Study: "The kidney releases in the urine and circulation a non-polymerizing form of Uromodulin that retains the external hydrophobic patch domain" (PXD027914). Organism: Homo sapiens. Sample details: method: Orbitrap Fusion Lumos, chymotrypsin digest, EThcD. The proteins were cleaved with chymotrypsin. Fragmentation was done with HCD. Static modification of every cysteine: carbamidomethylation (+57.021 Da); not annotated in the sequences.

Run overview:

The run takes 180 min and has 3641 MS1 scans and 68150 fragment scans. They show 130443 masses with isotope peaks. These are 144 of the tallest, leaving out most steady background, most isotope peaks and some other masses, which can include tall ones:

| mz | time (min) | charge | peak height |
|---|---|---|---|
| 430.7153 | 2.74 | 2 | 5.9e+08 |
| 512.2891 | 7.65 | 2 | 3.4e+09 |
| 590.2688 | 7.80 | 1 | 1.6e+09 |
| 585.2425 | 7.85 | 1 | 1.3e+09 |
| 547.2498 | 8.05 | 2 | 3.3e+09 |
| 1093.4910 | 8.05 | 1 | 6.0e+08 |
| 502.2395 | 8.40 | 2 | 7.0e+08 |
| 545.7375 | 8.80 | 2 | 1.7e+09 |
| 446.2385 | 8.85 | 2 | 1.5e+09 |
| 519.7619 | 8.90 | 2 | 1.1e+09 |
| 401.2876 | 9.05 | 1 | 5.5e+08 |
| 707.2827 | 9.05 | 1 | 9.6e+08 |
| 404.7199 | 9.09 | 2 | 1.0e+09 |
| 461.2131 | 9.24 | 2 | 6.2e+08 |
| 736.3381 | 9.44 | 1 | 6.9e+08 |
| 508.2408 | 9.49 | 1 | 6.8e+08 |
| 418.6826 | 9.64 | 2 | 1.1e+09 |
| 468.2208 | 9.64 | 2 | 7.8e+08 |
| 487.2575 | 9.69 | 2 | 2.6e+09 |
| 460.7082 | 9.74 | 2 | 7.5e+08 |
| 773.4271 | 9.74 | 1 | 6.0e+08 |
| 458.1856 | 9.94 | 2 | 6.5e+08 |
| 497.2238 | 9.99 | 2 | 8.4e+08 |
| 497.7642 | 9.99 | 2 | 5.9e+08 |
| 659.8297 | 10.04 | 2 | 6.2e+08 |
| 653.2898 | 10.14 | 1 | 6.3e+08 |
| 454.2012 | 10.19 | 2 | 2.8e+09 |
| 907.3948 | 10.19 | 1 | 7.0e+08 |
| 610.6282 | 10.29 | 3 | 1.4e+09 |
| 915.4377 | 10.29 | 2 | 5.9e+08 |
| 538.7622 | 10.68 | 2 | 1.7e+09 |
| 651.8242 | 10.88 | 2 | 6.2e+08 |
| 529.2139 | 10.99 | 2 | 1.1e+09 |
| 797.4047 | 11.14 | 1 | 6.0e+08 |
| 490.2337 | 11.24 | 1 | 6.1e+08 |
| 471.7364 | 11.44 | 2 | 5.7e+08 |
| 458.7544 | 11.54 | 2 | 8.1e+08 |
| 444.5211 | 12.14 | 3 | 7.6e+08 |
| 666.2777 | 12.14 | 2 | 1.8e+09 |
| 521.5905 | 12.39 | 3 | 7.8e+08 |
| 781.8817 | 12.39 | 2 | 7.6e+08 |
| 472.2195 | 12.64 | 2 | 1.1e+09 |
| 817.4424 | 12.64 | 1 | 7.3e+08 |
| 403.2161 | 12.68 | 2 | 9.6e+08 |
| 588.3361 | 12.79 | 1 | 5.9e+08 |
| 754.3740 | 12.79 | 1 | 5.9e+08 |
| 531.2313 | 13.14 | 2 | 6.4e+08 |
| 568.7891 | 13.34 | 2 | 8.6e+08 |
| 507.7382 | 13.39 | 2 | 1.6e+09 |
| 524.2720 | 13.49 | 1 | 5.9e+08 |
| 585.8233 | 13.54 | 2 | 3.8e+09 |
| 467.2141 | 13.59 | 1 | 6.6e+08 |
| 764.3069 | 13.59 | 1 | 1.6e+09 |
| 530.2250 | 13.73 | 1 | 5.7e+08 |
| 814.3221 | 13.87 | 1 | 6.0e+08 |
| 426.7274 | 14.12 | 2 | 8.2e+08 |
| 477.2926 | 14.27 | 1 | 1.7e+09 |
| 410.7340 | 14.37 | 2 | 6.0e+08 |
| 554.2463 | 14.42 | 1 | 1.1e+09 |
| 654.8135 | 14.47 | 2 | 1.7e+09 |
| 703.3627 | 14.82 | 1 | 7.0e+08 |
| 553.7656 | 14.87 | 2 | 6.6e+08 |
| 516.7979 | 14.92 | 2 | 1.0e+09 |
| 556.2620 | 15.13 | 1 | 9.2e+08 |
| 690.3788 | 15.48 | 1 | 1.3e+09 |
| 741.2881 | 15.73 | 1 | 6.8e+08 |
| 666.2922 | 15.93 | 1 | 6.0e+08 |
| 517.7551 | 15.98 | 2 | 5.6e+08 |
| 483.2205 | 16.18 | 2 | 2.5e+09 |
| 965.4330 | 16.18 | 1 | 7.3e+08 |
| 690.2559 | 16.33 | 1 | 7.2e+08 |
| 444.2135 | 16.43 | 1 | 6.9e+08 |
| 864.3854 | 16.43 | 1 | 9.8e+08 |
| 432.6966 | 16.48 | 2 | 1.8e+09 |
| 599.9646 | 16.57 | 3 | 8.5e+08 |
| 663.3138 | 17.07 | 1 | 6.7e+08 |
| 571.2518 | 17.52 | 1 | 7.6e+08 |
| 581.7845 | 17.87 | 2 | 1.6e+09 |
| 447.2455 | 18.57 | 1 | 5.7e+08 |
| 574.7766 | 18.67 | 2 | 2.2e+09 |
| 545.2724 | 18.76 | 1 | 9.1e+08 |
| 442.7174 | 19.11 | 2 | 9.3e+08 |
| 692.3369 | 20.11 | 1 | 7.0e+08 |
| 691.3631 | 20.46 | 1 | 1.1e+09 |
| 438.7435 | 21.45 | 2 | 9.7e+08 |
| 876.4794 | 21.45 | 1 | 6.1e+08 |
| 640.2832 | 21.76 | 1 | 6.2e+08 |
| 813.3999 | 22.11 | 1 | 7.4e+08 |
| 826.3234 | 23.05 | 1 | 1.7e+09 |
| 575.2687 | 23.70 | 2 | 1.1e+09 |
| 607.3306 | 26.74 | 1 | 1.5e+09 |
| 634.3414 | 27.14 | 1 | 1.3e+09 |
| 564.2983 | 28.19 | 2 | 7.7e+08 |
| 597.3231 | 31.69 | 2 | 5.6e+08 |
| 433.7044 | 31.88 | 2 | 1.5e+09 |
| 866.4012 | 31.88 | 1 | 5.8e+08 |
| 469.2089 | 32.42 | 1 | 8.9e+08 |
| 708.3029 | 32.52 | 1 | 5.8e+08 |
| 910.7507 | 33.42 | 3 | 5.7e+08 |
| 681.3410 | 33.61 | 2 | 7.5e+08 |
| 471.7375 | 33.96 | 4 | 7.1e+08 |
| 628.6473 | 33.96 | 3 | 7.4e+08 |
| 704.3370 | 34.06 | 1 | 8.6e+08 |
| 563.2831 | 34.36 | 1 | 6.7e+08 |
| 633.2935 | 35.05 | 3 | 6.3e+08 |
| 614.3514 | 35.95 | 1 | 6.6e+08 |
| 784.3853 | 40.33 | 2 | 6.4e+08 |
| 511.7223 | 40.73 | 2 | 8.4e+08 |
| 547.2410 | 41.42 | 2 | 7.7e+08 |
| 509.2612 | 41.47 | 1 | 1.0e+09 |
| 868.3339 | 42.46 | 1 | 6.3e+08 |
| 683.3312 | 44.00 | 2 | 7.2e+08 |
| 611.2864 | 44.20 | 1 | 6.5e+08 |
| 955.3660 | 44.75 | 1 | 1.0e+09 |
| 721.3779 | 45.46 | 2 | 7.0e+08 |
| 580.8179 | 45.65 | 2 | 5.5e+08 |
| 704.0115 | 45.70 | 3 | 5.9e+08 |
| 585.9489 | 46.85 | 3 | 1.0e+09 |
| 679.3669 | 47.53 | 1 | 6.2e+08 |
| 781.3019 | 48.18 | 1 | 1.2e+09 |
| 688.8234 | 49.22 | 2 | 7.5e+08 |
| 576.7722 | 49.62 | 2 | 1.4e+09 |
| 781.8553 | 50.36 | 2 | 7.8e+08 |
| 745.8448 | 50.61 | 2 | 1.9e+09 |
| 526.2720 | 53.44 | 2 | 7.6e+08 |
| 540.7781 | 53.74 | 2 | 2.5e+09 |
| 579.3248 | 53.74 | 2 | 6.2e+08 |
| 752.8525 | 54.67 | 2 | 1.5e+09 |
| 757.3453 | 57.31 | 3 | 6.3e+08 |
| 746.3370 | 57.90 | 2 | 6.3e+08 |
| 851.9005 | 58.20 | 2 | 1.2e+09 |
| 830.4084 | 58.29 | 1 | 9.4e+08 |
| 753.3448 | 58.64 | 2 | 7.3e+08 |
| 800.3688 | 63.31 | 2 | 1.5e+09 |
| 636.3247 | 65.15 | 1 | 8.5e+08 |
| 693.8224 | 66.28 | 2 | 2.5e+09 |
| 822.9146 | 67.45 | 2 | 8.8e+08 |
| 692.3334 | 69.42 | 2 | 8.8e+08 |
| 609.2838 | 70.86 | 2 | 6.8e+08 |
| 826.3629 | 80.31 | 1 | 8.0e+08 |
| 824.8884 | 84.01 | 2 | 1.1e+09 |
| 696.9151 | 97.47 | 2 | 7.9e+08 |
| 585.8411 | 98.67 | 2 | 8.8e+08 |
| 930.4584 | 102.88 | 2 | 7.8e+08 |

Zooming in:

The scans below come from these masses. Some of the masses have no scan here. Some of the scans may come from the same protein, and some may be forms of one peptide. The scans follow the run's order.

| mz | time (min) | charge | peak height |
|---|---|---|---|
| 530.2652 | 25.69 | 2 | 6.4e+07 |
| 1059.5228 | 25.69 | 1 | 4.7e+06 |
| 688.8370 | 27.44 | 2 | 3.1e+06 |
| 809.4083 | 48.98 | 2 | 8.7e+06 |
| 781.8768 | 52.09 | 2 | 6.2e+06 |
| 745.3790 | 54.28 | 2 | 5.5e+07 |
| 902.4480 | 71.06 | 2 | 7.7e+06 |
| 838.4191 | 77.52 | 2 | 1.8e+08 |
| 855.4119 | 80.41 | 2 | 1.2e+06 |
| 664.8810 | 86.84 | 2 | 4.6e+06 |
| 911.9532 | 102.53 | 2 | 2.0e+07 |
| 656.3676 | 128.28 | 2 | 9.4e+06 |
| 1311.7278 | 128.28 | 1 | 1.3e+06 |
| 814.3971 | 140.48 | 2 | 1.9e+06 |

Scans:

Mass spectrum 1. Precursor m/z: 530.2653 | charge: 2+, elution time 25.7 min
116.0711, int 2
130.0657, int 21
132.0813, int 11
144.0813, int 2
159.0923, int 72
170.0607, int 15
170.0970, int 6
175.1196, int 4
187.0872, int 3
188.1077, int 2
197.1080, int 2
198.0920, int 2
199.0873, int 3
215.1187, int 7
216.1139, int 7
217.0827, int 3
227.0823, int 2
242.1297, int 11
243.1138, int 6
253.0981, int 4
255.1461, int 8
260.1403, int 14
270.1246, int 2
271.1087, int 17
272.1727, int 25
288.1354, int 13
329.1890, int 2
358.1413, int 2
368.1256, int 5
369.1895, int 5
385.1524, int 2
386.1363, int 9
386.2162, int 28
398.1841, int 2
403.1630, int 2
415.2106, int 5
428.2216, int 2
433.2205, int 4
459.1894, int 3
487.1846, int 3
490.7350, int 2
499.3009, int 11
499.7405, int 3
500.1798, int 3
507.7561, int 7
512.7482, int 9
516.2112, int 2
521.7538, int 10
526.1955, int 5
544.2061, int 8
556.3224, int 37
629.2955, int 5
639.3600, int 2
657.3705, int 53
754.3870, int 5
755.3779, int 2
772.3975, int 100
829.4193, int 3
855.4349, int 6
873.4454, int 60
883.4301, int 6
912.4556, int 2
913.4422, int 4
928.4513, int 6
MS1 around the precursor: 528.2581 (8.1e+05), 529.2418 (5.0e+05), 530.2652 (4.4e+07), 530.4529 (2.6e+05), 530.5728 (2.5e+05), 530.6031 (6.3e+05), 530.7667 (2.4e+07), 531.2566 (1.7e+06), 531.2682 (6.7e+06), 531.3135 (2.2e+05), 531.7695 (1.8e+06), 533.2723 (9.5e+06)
Interpretation: WTDTGINPR, probability 0.99
From: Pro-epidermal growth factor (EGF, P01133)
Fragment annotation: 772.3975 [y7], 159.0923 [immonium W], 873.4454 [y8], 657.3705 [y6], 556.3224 [y5], 386.2162 [y3], 272.1727 [y2], 260.1403 [a2], 288.1354 [b2], 499.3009 [y4], 521.7538 [precursor-NH3²⁺], 255.1461 [y2-NH3], 855.4349 [y8-H2O], 754.3870 [y7-H2O], 369.1895 [y3-NH3], 175.1196 [y1], 217.0827 [int(TD)], 403.1630 [b3], 385.1524 [b3-H2O], 428.2216 [y8-H2O²⁺], 329.1890 [y6²⁺], 639.3600 [y6-H2O], 270.1246 [b2-H2O], 755.3779 [y7-NH3]

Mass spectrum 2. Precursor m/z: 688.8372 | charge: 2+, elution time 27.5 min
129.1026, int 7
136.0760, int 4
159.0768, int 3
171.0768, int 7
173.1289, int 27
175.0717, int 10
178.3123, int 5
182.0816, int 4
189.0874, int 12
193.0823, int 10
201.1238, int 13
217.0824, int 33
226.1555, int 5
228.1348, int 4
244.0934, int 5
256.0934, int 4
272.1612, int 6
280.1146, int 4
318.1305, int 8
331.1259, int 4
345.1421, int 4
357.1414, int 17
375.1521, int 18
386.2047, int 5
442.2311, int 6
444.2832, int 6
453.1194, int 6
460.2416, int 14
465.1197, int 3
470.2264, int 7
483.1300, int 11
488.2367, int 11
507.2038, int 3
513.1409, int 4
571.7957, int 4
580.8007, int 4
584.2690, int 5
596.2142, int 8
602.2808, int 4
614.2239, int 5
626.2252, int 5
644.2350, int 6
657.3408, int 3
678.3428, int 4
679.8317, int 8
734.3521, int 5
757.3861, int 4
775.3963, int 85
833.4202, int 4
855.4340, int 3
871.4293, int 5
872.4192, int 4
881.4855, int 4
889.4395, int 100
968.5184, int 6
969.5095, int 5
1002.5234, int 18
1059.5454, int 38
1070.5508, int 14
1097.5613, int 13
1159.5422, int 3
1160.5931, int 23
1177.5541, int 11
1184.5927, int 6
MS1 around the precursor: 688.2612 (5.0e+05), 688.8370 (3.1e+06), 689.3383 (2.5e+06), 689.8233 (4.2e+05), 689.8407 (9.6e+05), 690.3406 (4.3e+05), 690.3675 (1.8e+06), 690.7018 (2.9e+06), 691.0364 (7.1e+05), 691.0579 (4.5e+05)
Interpretation: TDTGINPRIESSS, probability 0.99
From: Pro-epidermal growth factor (EGF, P01133)
Fragment annotation: 889.4395 [y8], 775.3963 [y7], 1059.5454 [y10], 217.0824 [b2], 1160.5931 [y11], 1002.5234 [y9], 375.1521 [b4], 357.1414 [b4-H2O], 460.2416 [a5], 1097.5613 [b10], 189.0874 [a2], 488.2367 [b5], 175.0717 [y2-H2O], 193.0823 [y2], 318.1305 [b3], 679.8317 [precursor-H2O²⁺], 470.2264 [b5-H2O], 968.5184 [b9], 272.1612 [int(TGI)], 1184.5927 [b11], 871.4293 [y8-H2O], 386.2047 [int(TGIN)], 584.2690 [b6-H2O], 580.8007 [y11²⁺], 280.1146 [y3], 678.3428 [y6], 757.3861 [y7-H2O], 571.7957 [y11-H2O²⁺], 602.2808 [b6], 872.4192 [y8-NH3], 228.1348 [int(IN)], 855.4340 [b8], 159.0768 [int(TG)]

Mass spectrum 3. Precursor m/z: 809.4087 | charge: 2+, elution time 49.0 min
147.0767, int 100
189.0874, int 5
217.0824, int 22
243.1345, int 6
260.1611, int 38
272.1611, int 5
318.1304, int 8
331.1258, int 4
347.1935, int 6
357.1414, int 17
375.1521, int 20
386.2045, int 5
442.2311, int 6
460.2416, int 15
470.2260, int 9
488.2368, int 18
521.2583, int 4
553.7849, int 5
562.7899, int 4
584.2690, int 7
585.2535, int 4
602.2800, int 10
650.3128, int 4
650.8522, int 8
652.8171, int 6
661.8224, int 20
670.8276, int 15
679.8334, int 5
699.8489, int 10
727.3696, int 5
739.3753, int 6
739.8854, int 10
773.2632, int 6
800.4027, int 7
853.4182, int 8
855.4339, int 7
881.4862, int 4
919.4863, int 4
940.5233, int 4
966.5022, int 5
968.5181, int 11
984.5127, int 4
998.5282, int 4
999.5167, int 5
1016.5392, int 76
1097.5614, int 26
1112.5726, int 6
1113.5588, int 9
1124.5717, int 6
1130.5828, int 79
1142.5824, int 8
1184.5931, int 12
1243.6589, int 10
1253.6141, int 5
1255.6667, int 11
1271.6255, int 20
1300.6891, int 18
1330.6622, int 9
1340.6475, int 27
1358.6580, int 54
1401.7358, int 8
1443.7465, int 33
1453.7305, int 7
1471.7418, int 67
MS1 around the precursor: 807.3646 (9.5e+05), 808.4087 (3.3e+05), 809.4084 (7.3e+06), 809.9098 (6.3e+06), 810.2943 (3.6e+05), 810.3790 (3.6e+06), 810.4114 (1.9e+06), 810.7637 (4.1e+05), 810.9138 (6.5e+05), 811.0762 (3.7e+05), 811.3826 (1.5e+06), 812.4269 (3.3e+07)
Against scan 2, this peptide measures about 241.14 Da heavier. Recurring here: that scan's b3, b4, b5, b6, b8, b9, b10 and b11. Moved by the same mass: scan 2's y3 to 521.2583 (y5 here), y6 to 919.4863 (y8 here), y7 to 1016.5392 (y9 here), y8 to 1130.5828 (y10 here), y9 to 1243.6589 (y11 here).
Interpretation: TDTGINPRIESSSLQ, probability 0.99
From: Pro-epidermal growth factor (EGF, P01133)
Fragment annotation: 147.0767 [y1], 1130.5828 [y10], 1016.5392 [y9], 1471.7418 [b14], 1358.6580 [b13], 260.1611 [y2], 1443.7465 [a14], 1340.6475 [b13-H2O], 1097.5614 [b10], 217.0824 [b2], 1271.6255 [b12], 375.1521 [b4], 1300.6891 [y12], 488.2368 [b5], 357.1414 [b4-H2O], 670.8276 [b13-H2O²⁺], 460.2416 [a5], 1184.5931 [b11], 968.5181 [b9], 1243.6589 [y11], 602.2800 [b6], 1330.6622 [a13], 1113.5588 [y10-NH3], 470.2260 [b5-H2O], 650.8522 [y12²⁺], 318.1304 [b3], 1401.7358 [y13], 855.4339 [b8], 1453.7305 [b14-H2O], 584.2690 [b6-H2O], 800.4027 [precursor-H2O²⁺], 347.1935 [y3], 243.1345 [y2-NH3], 1112.5726 [y10-H2O], 189.0874 [a2], 272.1611 [int(TGI)], 999.5167 [y9-NH3], 679.8334 [b13²⁺], 386.2045 [int(TGIN)], 1253.6141 [b12-H2O], 727.3696 [b14-H2O²⁺], 940.5233 [a9], 521.2583 [y5], 919.4863 [y8], 998.5282 [y9-H2O], 585.2535 [b6-NH3]

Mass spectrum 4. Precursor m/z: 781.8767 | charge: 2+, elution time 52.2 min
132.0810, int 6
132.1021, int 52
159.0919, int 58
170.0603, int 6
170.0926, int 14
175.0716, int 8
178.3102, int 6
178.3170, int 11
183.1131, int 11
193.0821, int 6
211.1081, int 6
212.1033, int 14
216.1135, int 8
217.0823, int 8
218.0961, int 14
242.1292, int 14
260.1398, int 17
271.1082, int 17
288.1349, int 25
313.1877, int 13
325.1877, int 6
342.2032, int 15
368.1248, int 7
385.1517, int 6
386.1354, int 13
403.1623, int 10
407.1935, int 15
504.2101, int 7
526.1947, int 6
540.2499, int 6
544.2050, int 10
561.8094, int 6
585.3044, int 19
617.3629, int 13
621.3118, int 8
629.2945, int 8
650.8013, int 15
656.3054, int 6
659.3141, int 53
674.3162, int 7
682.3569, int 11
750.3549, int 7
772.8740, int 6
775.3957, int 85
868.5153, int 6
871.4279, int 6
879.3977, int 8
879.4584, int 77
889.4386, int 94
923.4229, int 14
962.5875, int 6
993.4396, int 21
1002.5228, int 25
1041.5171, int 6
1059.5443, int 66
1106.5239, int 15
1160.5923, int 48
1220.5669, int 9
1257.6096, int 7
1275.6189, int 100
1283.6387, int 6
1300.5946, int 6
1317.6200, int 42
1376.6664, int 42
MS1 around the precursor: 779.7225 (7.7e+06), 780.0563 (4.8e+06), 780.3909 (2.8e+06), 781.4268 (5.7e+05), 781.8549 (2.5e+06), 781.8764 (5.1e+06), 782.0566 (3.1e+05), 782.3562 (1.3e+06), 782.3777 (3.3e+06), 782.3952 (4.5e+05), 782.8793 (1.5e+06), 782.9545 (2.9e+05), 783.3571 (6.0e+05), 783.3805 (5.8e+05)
Relative to scan 2, this peptide measures about 186.08 Da heavier. Recurring here: scan 2's y2, y7, y8, y9, y10 and y11. Shifted by that mass: scan 2's b2 to 403.1623 (b3 here), b3 to 504.2101 (b4 here), b5 to 674.3162 (b6 here), b8 to 1041.5171 (b9 here), b10 to 1283.6387 (b11 here).
Interpretation: WTDTGINPRIESSS, probability 0.99
From: Pro-epidermal growth factor (EGF, P01133)
Fragment annotation: 1275.6189 [y12], 889.4386 [y8], 775.3957 [y7], 1059.5443 [y10], 159.0919 [immonium W], 1160.5923 [y11], 1376.6664 [y13], 288.1349 [b2], 1002.5228 [y9], 260.1398 [a2], 212.1033 [int(NP)], 403.1623 [b3], 175.0716 [y2-H2O], 217.0823 [int(TD)], 674.3162 [b6], 504.2101 [b4], 1257.6096 [y12-H2O], 1283.6387 [b11], 385.1517 [b3-H2O], 871.4279 [y8-H2O], 325.1877 [int(INP)], 193.0821 [y2], 772.8740 [precursor-H2O²⁺], 656.3054 [b6-H2O], 1041.5171 [b9]

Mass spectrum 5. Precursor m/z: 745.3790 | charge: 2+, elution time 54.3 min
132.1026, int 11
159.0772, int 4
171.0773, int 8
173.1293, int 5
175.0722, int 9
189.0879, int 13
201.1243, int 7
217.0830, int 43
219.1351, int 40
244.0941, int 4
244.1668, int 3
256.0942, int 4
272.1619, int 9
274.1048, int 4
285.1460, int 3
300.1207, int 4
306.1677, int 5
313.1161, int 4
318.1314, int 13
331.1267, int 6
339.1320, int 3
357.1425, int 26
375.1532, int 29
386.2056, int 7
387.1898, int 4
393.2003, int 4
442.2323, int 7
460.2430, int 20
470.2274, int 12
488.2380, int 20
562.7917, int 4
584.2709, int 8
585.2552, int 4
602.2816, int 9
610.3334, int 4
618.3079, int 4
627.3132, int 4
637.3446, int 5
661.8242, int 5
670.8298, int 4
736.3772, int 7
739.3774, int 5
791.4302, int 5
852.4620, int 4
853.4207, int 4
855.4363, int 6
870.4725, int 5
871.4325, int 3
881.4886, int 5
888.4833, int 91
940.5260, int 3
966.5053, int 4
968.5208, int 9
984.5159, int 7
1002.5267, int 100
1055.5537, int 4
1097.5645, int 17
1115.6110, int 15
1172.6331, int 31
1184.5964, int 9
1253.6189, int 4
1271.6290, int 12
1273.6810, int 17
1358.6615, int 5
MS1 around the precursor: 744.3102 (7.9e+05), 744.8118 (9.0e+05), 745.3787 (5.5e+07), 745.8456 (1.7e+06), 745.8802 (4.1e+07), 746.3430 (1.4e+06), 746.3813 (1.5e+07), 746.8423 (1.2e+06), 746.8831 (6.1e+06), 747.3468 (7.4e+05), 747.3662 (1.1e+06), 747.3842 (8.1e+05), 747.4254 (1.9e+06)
Relative to scan 2, this peptide measures about 113.08 Da heavier. Recurring here: that scan's b3, b4, b5, b6, b8, b9, b10 and b11. Shifted by that mass: that scan's y2 to 306.1677 (y3 here), y3 to 393.2003 (y4 here), y6 to 791.4302 (y7 here), y7 to 888.4833 (y8 here), y8 to 1002.5267 (y9 here).
Interpretation: TDTGINPRIESSSL, probability 0.99
From: Pro-epidermal growth factor (EGF, P01133)
Fragment annotation: 1002.5267 [y9], 888.4833 [y8], 217.0830 [b2], 219.1351 [y2], 1172.6331 [y11], 375.1532 [b4], 357.1425 [b4-H2O], 488.2380 [b5], 460.2430 [a5], 1273.6810 [y12], 1097.5645 [b10], 1115.6110 [y10], 318.1314 [b3], 189.0879 [a2], 1271.6290 [b12], 470.2274 [b5-H2O], 132.1026 [y1], 602.2816 [b6], 272.1619 [int(TGI)], 1184.5964 [b11], 175.0722 [int(SS)], 968.5208 [b9], 584.2709 [b6-H2O], 736.3772 [precursor-H2O²⁺], 201.1243 [y2-H2O], 984.5159 [y9-H2O], 386.2056 [int(TGIN)], 855.4363 [b8], 306.1677 [y3], 791.4302 [y7], 870.4725 [y8-H2O], 637.3446 [y12²⁺], 1358.6615 [b13], 585.2552 [b6-NH3], 256.0942 [int(DTG-H2O)], 670.8298 [b13-H2O²⁺], 393.2003 [y4], 627.3132 [b12-H2O²⁺], 274.1048 [int(DTG)], 159.0772 [int(TG)], 387.1898 [int(DTGI)], 1253.6189 [b12-H2O], 300.1207 [b3-H2O], 940.5260 [a9]

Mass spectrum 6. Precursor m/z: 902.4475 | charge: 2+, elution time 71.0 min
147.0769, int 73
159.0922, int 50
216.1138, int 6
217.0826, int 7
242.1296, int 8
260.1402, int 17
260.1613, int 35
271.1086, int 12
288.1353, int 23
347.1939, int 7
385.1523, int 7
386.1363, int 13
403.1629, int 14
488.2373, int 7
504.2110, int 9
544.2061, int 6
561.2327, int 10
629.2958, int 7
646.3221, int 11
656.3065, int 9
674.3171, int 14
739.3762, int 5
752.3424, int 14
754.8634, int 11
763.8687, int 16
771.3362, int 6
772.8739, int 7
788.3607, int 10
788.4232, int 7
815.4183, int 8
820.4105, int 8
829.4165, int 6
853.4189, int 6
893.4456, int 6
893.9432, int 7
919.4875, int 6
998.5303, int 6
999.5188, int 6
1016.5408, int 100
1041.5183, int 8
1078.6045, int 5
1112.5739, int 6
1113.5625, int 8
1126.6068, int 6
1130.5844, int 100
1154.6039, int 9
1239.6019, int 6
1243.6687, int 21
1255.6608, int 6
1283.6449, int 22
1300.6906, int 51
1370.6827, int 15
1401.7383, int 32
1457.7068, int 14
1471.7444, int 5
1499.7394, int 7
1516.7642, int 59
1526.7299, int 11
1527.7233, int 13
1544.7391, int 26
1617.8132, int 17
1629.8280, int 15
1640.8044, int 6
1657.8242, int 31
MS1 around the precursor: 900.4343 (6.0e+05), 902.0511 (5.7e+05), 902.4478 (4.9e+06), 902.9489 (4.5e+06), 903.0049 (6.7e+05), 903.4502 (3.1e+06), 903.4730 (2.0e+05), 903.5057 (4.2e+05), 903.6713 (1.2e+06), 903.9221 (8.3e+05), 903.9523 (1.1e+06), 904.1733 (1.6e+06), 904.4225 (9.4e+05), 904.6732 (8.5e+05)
Relative to scan 3, the neutral mass is about 186.08 Da heavier. The peaks in common include that scan's y2, y3, y8, y9, y10, y11, y12 and y13. Moved by the same mass: scan 3's b2 to 403.1629 (b3 here), b3 to 504.2110 (b4 here), b4 to 561.2327 (b5 here), b5 to 674.3171 (b6 here), b6 to 788.3607 (b7 here).
Interpretation: WTDTGINPRIESSSLQ, probability 0.99
From: Pro-epidermal growth factor (EGF, P01133)
Fragment annotation: 1130.5844 [y10], 1016.5408 [y9], 147.0769 [y1], 1516.7642 [y14], 1300.6906 [y12], 159.0922 [immonium W], 260.1613 [y2], 1401.7383 [y13], 1657.8242 [b15], 1544.7391 [b14], 288.1353 [b2], 1283.6449 [b11], 1243.6687 [y11], 1617.8132 [y15], 260.1402 [a2], 763.8687 [b14-H2O²⁺], 1629.8280 [a15], 1370.6827 [b12], 1457.7068 [b13], 403.1629 [b3], 674.3171 [b6], 1527.7233 [b14-NH3], 1526.7299 [b14-H2O], 646.3221 [a6], 788.3607 [b7], 561.2327 [b5], 1154.6039 [b10], 656.3065 [b6-H2O], 504.2110 [b4], 820.4105 [b15-H2O²⁺], 1113.5625 [y10-NH3], 1041.5183 [b9], 893.9432 [precursor-NH3²⁺], 772.8739 [b14²⁺], 1499.7394 [y14-NH3], 385.1523 [b3-H2O], 347.1939 [y3], 217.0826 [int(TD)], 1640.8044 [b15-NH3], 771.3362 [b7-NH3], 1112.5739 [y10-H2O], 919.4875 [y8], 829.4165 [b15²⁺], 893.4456 [precursor-H2O²⁺], 999.5188 [y9-NH3], 1126.6068 [a10], 998.5303 [y9-H2O]

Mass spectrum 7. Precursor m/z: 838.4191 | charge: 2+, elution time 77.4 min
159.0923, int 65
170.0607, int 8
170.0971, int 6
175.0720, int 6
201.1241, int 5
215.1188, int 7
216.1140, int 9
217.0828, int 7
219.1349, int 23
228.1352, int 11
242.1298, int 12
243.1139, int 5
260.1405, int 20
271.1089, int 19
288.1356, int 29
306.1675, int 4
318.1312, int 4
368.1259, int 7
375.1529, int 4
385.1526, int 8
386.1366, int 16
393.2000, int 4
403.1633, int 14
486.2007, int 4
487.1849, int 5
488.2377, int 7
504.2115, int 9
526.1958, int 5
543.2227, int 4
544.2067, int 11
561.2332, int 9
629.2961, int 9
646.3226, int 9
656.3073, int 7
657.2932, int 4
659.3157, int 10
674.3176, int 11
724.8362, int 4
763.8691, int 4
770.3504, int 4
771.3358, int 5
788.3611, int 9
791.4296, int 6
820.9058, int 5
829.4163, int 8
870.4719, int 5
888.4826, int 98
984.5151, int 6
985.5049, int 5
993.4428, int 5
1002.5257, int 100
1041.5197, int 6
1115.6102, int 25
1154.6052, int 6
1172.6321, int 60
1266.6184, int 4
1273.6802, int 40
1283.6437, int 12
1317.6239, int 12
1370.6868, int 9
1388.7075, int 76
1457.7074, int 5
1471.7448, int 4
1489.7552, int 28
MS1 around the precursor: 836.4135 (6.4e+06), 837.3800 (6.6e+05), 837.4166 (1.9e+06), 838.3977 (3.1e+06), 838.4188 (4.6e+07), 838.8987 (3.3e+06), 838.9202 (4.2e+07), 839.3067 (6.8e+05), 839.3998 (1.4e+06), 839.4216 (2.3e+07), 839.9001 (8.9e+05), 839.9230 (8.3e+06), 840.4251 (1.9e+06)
Compared with scan 4, this peptide measures about 113.08 Da heavier. The peaks in common include scan 4's b2, b3, b4, b6, b9 and b11. Shifted by that mass: scan 4's y2 to 306.1675 (y3 here), y7 to 888.4826 (y8 here), y8 to 1002.5257 (y9 here), y9 to 1115.6102 (y10 here), y10 to 1172.6321 (y11 here).
Interpretation: WTDTGINPRIESSSL, probability 0.99
From: Pro-epidermal growth factor (EGF, P01133)
Fragment annotation: 1002.5257 [y9], 888.4826 [y8], 1388.7075 [y13], 159.0923 [immonium W], 1172.6321 [y11], 1273.6802 [y12], 288.1356 [b2], 1489.7552 [y14], 1115.6102 [y10], 219.1349 [y2], 260.1405 [a2], 403.1633 [b3], 1283.6437 [b11], 228.1352 [int(IN)], 674.3176 [b6], 1370.6868 [b12], 561.2332 [b5], 788.3611 [b7], 504.2115 [b4], 646.3226 [a6], 385.1526 [b3-H2O], 829.4163 [precursor-H2O²⁺], 656.3073 [b6-H2O], 217.0828 [int(TD)], 984.5151 [y9-H2O], 1154.6052 [b10], 1041.5197 [b9], 791.4296 [y7], 175.0720 [int(SS)], 771.3358 [b7-NH3], 201.1241 [y2-H2O], 870.4719 [y8-H2O], 985.5049 [y9-NH3], 1457.7074 [b13], 543.2227 [b5-H2O], 1266.6184 [b11-NH3], 763.8691 [b14-H2O²⁺], 770.3504 [b7-H2O], 306.1675 [y3], 318.1312 [int(TDT)], 486.2007 [b4-H2O], 375.1529 [int(TDTG)], 1471.7448 [y14-H2O], 393.2000 [y4]

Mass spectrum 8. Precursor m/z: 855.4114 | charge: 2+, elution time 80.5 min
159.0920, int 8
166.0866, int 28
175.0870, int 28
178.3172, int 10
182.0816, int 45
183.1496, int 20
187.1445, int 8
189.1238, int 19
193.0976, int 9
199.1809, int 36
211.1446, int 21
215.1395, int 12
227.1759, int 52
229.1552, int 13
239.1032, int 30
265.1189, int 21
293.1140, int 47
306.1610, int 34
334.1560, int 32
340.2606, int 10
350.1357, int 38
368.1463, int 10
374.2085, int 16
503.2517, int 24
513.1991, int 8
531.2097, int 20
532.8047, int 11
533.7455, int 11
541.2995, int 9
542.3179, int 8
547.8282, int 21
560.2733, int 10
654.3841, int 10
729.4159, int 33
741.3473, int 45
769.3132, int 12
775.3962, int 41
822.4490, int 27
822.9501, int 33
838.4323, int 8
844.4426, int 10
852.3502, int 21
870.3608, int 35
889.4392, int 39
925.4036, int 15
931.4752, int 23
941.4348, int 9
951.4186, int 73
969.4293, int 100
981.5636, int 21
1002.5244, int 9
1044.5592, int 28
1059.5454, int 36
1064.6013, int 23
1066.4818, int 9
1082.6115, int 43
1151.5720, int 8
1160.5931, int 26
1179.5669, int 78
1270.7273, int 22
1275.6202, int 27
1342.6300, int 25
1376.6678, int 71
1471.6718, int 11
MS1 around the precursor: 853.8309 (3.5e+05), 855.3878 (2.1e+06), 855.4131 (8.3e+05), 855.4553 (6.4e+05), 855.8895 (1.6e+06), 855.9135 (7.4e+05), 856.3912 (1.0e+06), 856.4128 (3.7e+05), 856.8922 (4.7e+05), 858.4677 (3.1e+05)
Relative to scan 4, the neutral mass is about 147.07 Da heavier. The peaks in common include that scan's y7, y8, y9, y10, y11, y12 and y13.
Interpretation: FWTDTGINPRIESSS, probability 0.99
From: Pro-epidermal growth factor (EGF, P01133)
Fragment annotation: 1376.6678 [y13], 775.3962 [y7], 889.4392 [y8], 1059.5454 [y10], 306.1610 [a2], 334.1560 [b2], 1275.6202 [y12], 1160.5931 [y11], 1002.5244 [y9], 159.0920 [immonium W]

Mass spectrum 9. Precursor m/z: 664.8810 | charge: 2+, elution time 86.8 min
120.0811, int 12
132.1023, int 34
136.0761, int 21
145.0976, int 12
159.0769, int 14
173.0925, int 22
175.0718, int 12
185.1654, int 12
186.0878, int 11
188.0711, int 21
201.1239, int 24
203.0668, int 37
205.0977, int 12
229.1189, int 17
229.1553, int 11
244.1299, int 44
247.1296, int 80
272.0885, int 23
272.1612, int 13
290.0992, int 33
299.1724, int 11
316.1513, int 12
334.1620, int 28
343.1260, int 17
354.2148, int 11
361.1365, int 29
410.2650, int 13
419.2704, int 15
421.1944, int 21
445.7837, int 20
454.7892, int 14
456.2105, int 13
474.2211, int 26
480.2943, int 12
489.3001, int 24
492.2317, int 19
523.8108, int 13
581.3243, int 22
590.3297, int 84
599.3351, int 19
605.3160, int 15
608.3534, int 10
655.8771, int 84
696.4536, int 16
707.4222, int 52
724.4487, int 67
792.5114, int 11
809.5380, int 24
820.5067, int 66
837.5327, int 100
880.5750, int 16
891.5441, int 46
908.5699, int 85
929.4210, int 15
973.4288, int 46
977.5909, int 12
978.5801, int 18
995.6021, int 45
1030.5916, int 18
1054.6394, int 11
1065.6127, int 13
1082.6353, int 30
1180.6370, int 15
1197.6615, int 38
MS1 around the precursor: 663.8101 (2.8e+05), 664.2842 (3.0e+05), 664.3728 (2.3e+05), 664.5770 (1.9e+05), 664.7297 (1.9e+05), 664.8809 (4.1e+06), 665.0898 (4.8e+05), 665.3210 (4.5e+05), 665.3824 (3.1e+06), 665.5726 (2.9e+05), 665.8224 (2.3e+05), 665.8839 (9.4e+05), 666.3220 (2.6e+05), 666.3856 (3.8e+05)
Interpretation: QGLGRLVIASSDL, probability 0.99
From: Pro-epidermal growth factor (EGF, P01133)
Fragment annotation: 837.5327 [b8], 908.5699 [b9], 590.3297 [b12-H2O²⁺], 655.8771 [precursor-H2O²⁺], 247.1296 [y2], 724.4487 [b7], 820.5067 [b8-NH3], 707.4222 [b7-NH3], 891.5441 [b9-NH3], 995.6021 [b10], 1197.6615 [b12], 203.0668 [int(SD)], 132.1023 [y1], 290.0992 [int(SSD)], 1082.6353 [b11], 361.1365 [int(ASSD)], 334.1620 [y3], 474.2211 [y5-H2O], 489.3001 [b10-H2O²⁺], 809.5380 [a8], 272.0885 [int(SSD-H2O)], 421.1944 [y4], 445.7837 [b9-H2O²⁺], 492.2317 [y5], 599.3351 [b12²⁺], 1030.5916 [y10], 978.5801 [b10-NH3], 229.1189 [y2-H2O], 880.5750 [a9], 696.4536 [a7], 605.3160 [y6], 1180.6370 [b12-NH3], 419.2704 [b8²⁺], 454.7892 [b9²⁺], 159.0769 [int(AS)], 1065.6127 [b11-NH3], 272.1612 [int(IAS)], 410.2650 [b8-H2O²⁺], 175.0718 [int(SS)], 316.1513 [y3-H2O], 977.5909 [b10-H2O], 299.1724 [b3], 354.2148 [b7-NH3²⁺], 186.0878 [b2], 1054.6394 [a11], 608.3534 [b6-NH3]

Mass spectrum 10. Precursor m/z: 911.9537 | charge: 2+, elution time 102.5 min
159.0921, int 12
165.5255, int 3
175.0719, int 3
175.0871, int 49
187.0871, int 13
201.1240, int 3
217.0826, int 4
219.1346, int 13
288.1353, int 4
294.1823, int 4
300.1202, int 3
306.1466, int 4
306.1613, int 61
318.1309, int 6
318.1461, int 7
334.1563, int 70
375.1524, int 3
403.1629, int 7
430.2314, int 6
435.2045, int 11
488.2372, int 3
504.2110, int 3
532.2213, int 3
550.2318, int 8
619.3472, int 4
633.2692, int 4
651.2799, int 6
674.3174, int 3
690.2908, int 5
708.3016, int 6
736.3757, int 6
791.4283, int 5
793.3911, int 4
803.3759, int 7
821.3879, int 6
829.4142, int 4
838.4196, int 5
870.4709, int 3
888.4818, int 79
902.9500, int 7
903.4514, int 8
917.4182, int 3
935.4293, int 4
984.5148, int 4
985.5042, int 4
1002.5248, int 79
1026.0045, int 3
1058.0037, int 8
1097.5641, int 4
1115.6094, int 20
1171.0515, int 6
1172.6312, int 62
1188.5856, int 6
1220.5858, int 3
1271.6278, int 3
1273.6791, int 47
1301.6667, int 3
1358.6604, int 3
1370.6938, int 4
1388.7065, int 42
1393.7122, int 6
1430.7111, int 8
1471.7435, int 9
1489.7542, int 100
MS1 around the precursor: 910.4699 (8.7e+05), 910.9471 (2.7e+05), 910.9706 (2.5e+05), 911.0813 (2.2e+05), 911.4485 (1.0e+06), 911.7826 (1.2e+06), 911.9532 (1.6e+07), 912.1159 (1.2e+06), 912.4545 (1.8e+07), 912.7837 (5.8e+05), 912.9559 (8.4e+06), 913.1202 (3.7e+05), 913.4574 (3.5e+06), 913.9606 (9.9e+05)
Compared with scan 8, the neutral mass is about 113.08 Da heavier. The peaks in common include scan 8's b2. Shifted by that mass: that scan's y7 to 888.4818 (y8 here), y8 to 1002.5248 (y9 here), y9 to 1115.6094 (y10 here), y10 to 1172.6312 (y11 here), y11 to 1273.6791 (y12 here).
Interpretation: FWTDTGINPRIESSSL, probability 0.99
From: Pro-epidermal growth factor (EGF, P01133)
Fragment annotation: 1489.7542 [y14], 888.4818 [y8], 1002.5248 [y9], 334.1563 [b2], 1172.6312 [y11], 1273.6791 [y12], 1388.7065 [y13], 1115.6094 [y10], 219.1346 [y2], 159.0921 [immonium W], 435.2045 [b3], 1471.7435 [y14-H2O], 903.4514 [precursor-H2O²⁺ iso1], 1430.7111 [b12], 550.2318 [b4], 803.3759 [b7-H2O], 902.9500 [precursor-H2O²⁺], 403.1629 [int(WTD)], 821.3879 [b7], 651.2799 [b5], 1188.5856 [b10], 708.3016 [b6], 318.1309 [int(TDT)], 736.3757 [y14-H2O²⁺], 690.2908 [b6-H2O], 791.4283 [y7], 838.4196 [y15²⁺], 288.1353 [int(WT)], 935.4293 [b8], 633.2692 [b5-H2O], 984.5148 [y9-H2O], 985.5042 [y9-NH3], 1370.6938 [y13-H2O], 793.3911 [a7], 217.0826 [int(TD)], 829.4142 [y15-H2O²⁺], 1301.6667 [b11], 175.0719 [int(SS)], 504.2110 [int(WTDT)], 917.4182 [b8-H2O], 532.2213 [b4-H2O], 201.1240 [y2-H2O], 870.4709 [y8-H2O], 300.1202 [int(TDT-H2O)], 375.1524 [int(TDTG)]

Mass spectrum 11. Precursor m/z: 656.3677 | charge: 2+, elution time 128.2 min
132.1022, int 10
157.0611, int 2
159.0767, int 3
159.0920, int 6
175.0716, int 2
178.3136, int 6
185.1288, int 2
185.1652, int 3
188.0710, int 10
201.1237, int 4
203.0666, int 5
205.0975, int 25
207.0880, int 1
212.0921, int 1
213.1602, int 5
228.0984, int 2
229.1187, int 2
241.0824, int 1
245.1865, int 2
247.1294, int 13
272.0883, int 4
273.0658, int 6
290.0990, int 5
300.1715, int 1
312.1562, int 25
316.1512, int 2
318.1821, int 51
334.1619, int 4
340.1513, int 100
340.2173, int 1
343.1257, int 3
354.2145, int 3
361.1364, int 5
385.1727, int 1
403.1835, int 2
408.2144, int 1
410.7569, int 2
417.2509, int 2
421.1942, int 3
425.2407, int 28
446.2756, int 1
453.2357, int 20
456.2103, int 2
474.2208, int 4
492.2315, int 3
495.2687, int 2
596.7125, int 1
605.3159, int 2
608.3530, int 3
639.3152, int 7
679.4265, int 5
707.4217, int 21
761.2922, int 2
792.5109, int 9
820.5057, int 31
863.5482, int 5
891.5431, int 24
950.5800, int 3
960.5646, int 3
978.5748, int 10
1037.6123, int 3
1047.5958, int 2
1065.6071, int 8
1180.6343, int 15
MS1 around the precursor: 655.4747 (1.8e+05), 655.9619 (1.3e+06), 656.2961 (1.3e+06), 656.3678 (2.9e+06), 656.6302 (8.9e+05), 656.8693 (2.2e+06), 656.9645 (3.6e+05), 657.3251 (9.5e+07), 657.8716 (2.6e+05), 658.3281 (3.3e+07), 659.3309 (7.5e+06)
Against scan 9, the neutral mass is about 17.03 Da lighter. Shared peaks include scan 9's y1, y2, y3, y4, y5 and y6. Moved by the same mass, divided by the ion's charge: scan 9's b7 to 707.4217, b8 to 820.5057, b8²⁺ to 410.7569, b9 to 891.5431, b9²⁺ to 446.2756.
Interpretation: (-17.03)-QGLGRLVIASSDL, probability 0.99
From: Pro-epidermal growth factor (EGF, P01133)
Fragment annotation: 820.5057 [b8], 891.5431 [b9], 707.4217 [b7], 1180.6343 [b12], 247.1294 [y2], 978.5748 [b10], 132.1022 [y1], 792.5109 [a8], 1065.6071 [b11], 679.4265 [a7], 290.0990 [int(SSD)], 361.1364 [int(ASSD)], 863.5482 [a9], 334.1619 [y3], 272.0883 [int(SSD-H2O)], 474.2208 [y5-H2O], 1037.6123 [a11], 421.1942 [y4], 960.5646 [b10-H2O], 608.3530 [b6], 492.2315 [y5], 354.2145 [b7²⁺], 950.5800 [a10], 229.1187 [y2-H2O], 316.1512 [y3-H2O], 410.7569 [b8²⁺], 495.2687 [b5], 1047.5958 [b11-H2O], 605.3159 [y6], 403.1835 [y4-H2O], 446.2756 [b9²⁺]

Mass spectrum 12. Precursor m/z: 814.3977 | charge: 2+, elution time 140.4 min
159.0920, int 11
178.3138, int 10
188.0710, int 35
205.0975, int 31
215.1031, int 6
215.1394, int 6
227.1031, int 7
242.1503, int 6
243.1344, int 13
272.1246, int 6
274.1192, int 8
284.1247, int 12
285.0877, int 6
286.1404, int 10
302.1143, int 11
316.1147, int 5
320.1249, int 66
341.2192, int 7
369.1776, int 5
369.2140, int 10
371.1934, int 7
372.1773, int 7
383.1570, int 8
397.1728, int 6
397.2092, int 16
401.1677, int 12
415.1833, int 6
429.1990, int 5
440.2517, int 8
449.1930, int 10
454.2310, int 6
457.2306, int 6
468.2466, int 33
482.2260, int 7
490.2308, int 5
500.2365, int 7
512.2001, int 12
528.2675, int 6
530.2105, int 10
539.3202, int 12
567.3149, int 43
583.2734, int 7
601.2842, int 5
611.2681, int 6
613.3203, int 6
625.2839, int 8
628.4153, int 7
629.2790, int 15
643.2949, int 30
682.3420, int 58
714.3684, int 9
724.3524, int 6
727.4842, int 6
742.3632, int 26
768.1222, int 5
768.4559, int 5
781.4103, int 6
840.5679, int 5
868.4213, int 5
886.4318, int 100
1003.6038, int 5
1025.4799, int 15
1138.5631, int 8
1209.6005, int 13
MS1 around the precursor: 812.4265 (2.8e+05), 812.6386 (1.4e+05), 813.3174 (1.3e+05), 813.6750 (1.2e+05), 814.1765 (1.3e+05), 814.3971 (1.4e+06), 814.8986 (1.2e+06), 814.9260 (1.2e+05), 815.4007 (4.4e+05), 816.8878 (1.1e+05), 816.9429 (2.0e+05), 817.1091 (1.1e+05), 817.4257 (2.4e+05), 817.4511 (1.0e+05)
Interpretation: IEEGVDVPEGLAVDW, probability 0.99
From: Pro-epidermal growth factor (EGF, P01133)
Fragment annotation: 886.4318 [y8], 320.1249 [y2], 567.3149 [int(PEGLAV)], 468.2466 [int(PEGLA)], 205.0975 [y1], 643.2949 [b6], 742.3632 [b7], 397.2092 [int(PEGL)], 1025.4799 [b10], 243.1344 [b2], 1209.6005 [b12], 401.1677 [int(EGVD)], 284.1247 [int(PEG)], 302.1143 [y2-H2O], 159.0920 [immonium W], 286.1404 [int(EGV)], 714.3684 [a7], 625.2839 [b6-H2O], 1138.5631 [b11], 372.1773 [b3], 227.1031 [int(PE)], 341.2192 [int(GLAV)], 371.1934 [int(GVDV)], 724.3524 [b7-H2O], 215.1031 [int(VD)], 528.2675 [b5], 242.1503 [int(GLA)], 415.1833 [int(EEGV)], 215.1394 [a2], 272.1246 [int(GVD)], 316.1147 [int(EEG)], 490.2308 [y4], 868.4213 [y8-H2O], 429.1990 [b4]

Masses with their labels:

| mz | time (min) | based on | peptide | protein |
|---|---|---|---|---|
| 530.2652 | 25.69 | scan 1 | WTDTGINPR | EGF |
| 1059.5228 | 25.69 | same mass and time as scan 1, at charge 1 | WTDTGINPR | EGF |
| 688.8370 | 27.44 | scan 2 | TDTGINPRIESSS | EGF |
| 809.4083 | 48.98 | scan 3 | TDTGINPRIESSSLQ | EGF |
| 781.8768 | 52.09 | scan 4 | WTDTGINPRIESSS | EGF |
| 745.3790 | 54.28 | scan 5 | TDTGINPRIESSSL | EGF |
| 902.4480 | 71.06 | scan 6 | WTDTGINPRIESSSLQ | EGF |
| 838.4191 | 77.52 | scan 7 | WTDTGINPRIESSSL | EGF |
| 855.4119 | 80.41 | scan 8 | FWTDTGINPRIESSS | EGF |
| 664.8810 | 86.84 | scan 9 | QGLGRLVIASSDL | EGF |
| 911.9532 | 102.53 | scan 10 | FWTDTGINPRIESSSL | EGF |
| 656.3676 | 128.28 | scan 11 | (-17.03)-QGLGRLVIASSDL | EGF |
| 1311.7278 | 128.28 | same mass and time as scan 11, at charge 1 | (-17.03)-QGLGRLVIASSDL | EGF |
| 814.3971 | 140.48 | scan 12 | IEEGVDVPEGLAVDW | EGF |

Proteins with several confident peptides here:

- Scans 1, 2, 3, 4, 5, 6, 7, 8, 9, 10, 11 and 12: 11 peptides of Pro-epidermal growth factor (EGF, P01133). These scans cover residues 550-564 and 613-641 of its 1207 residues.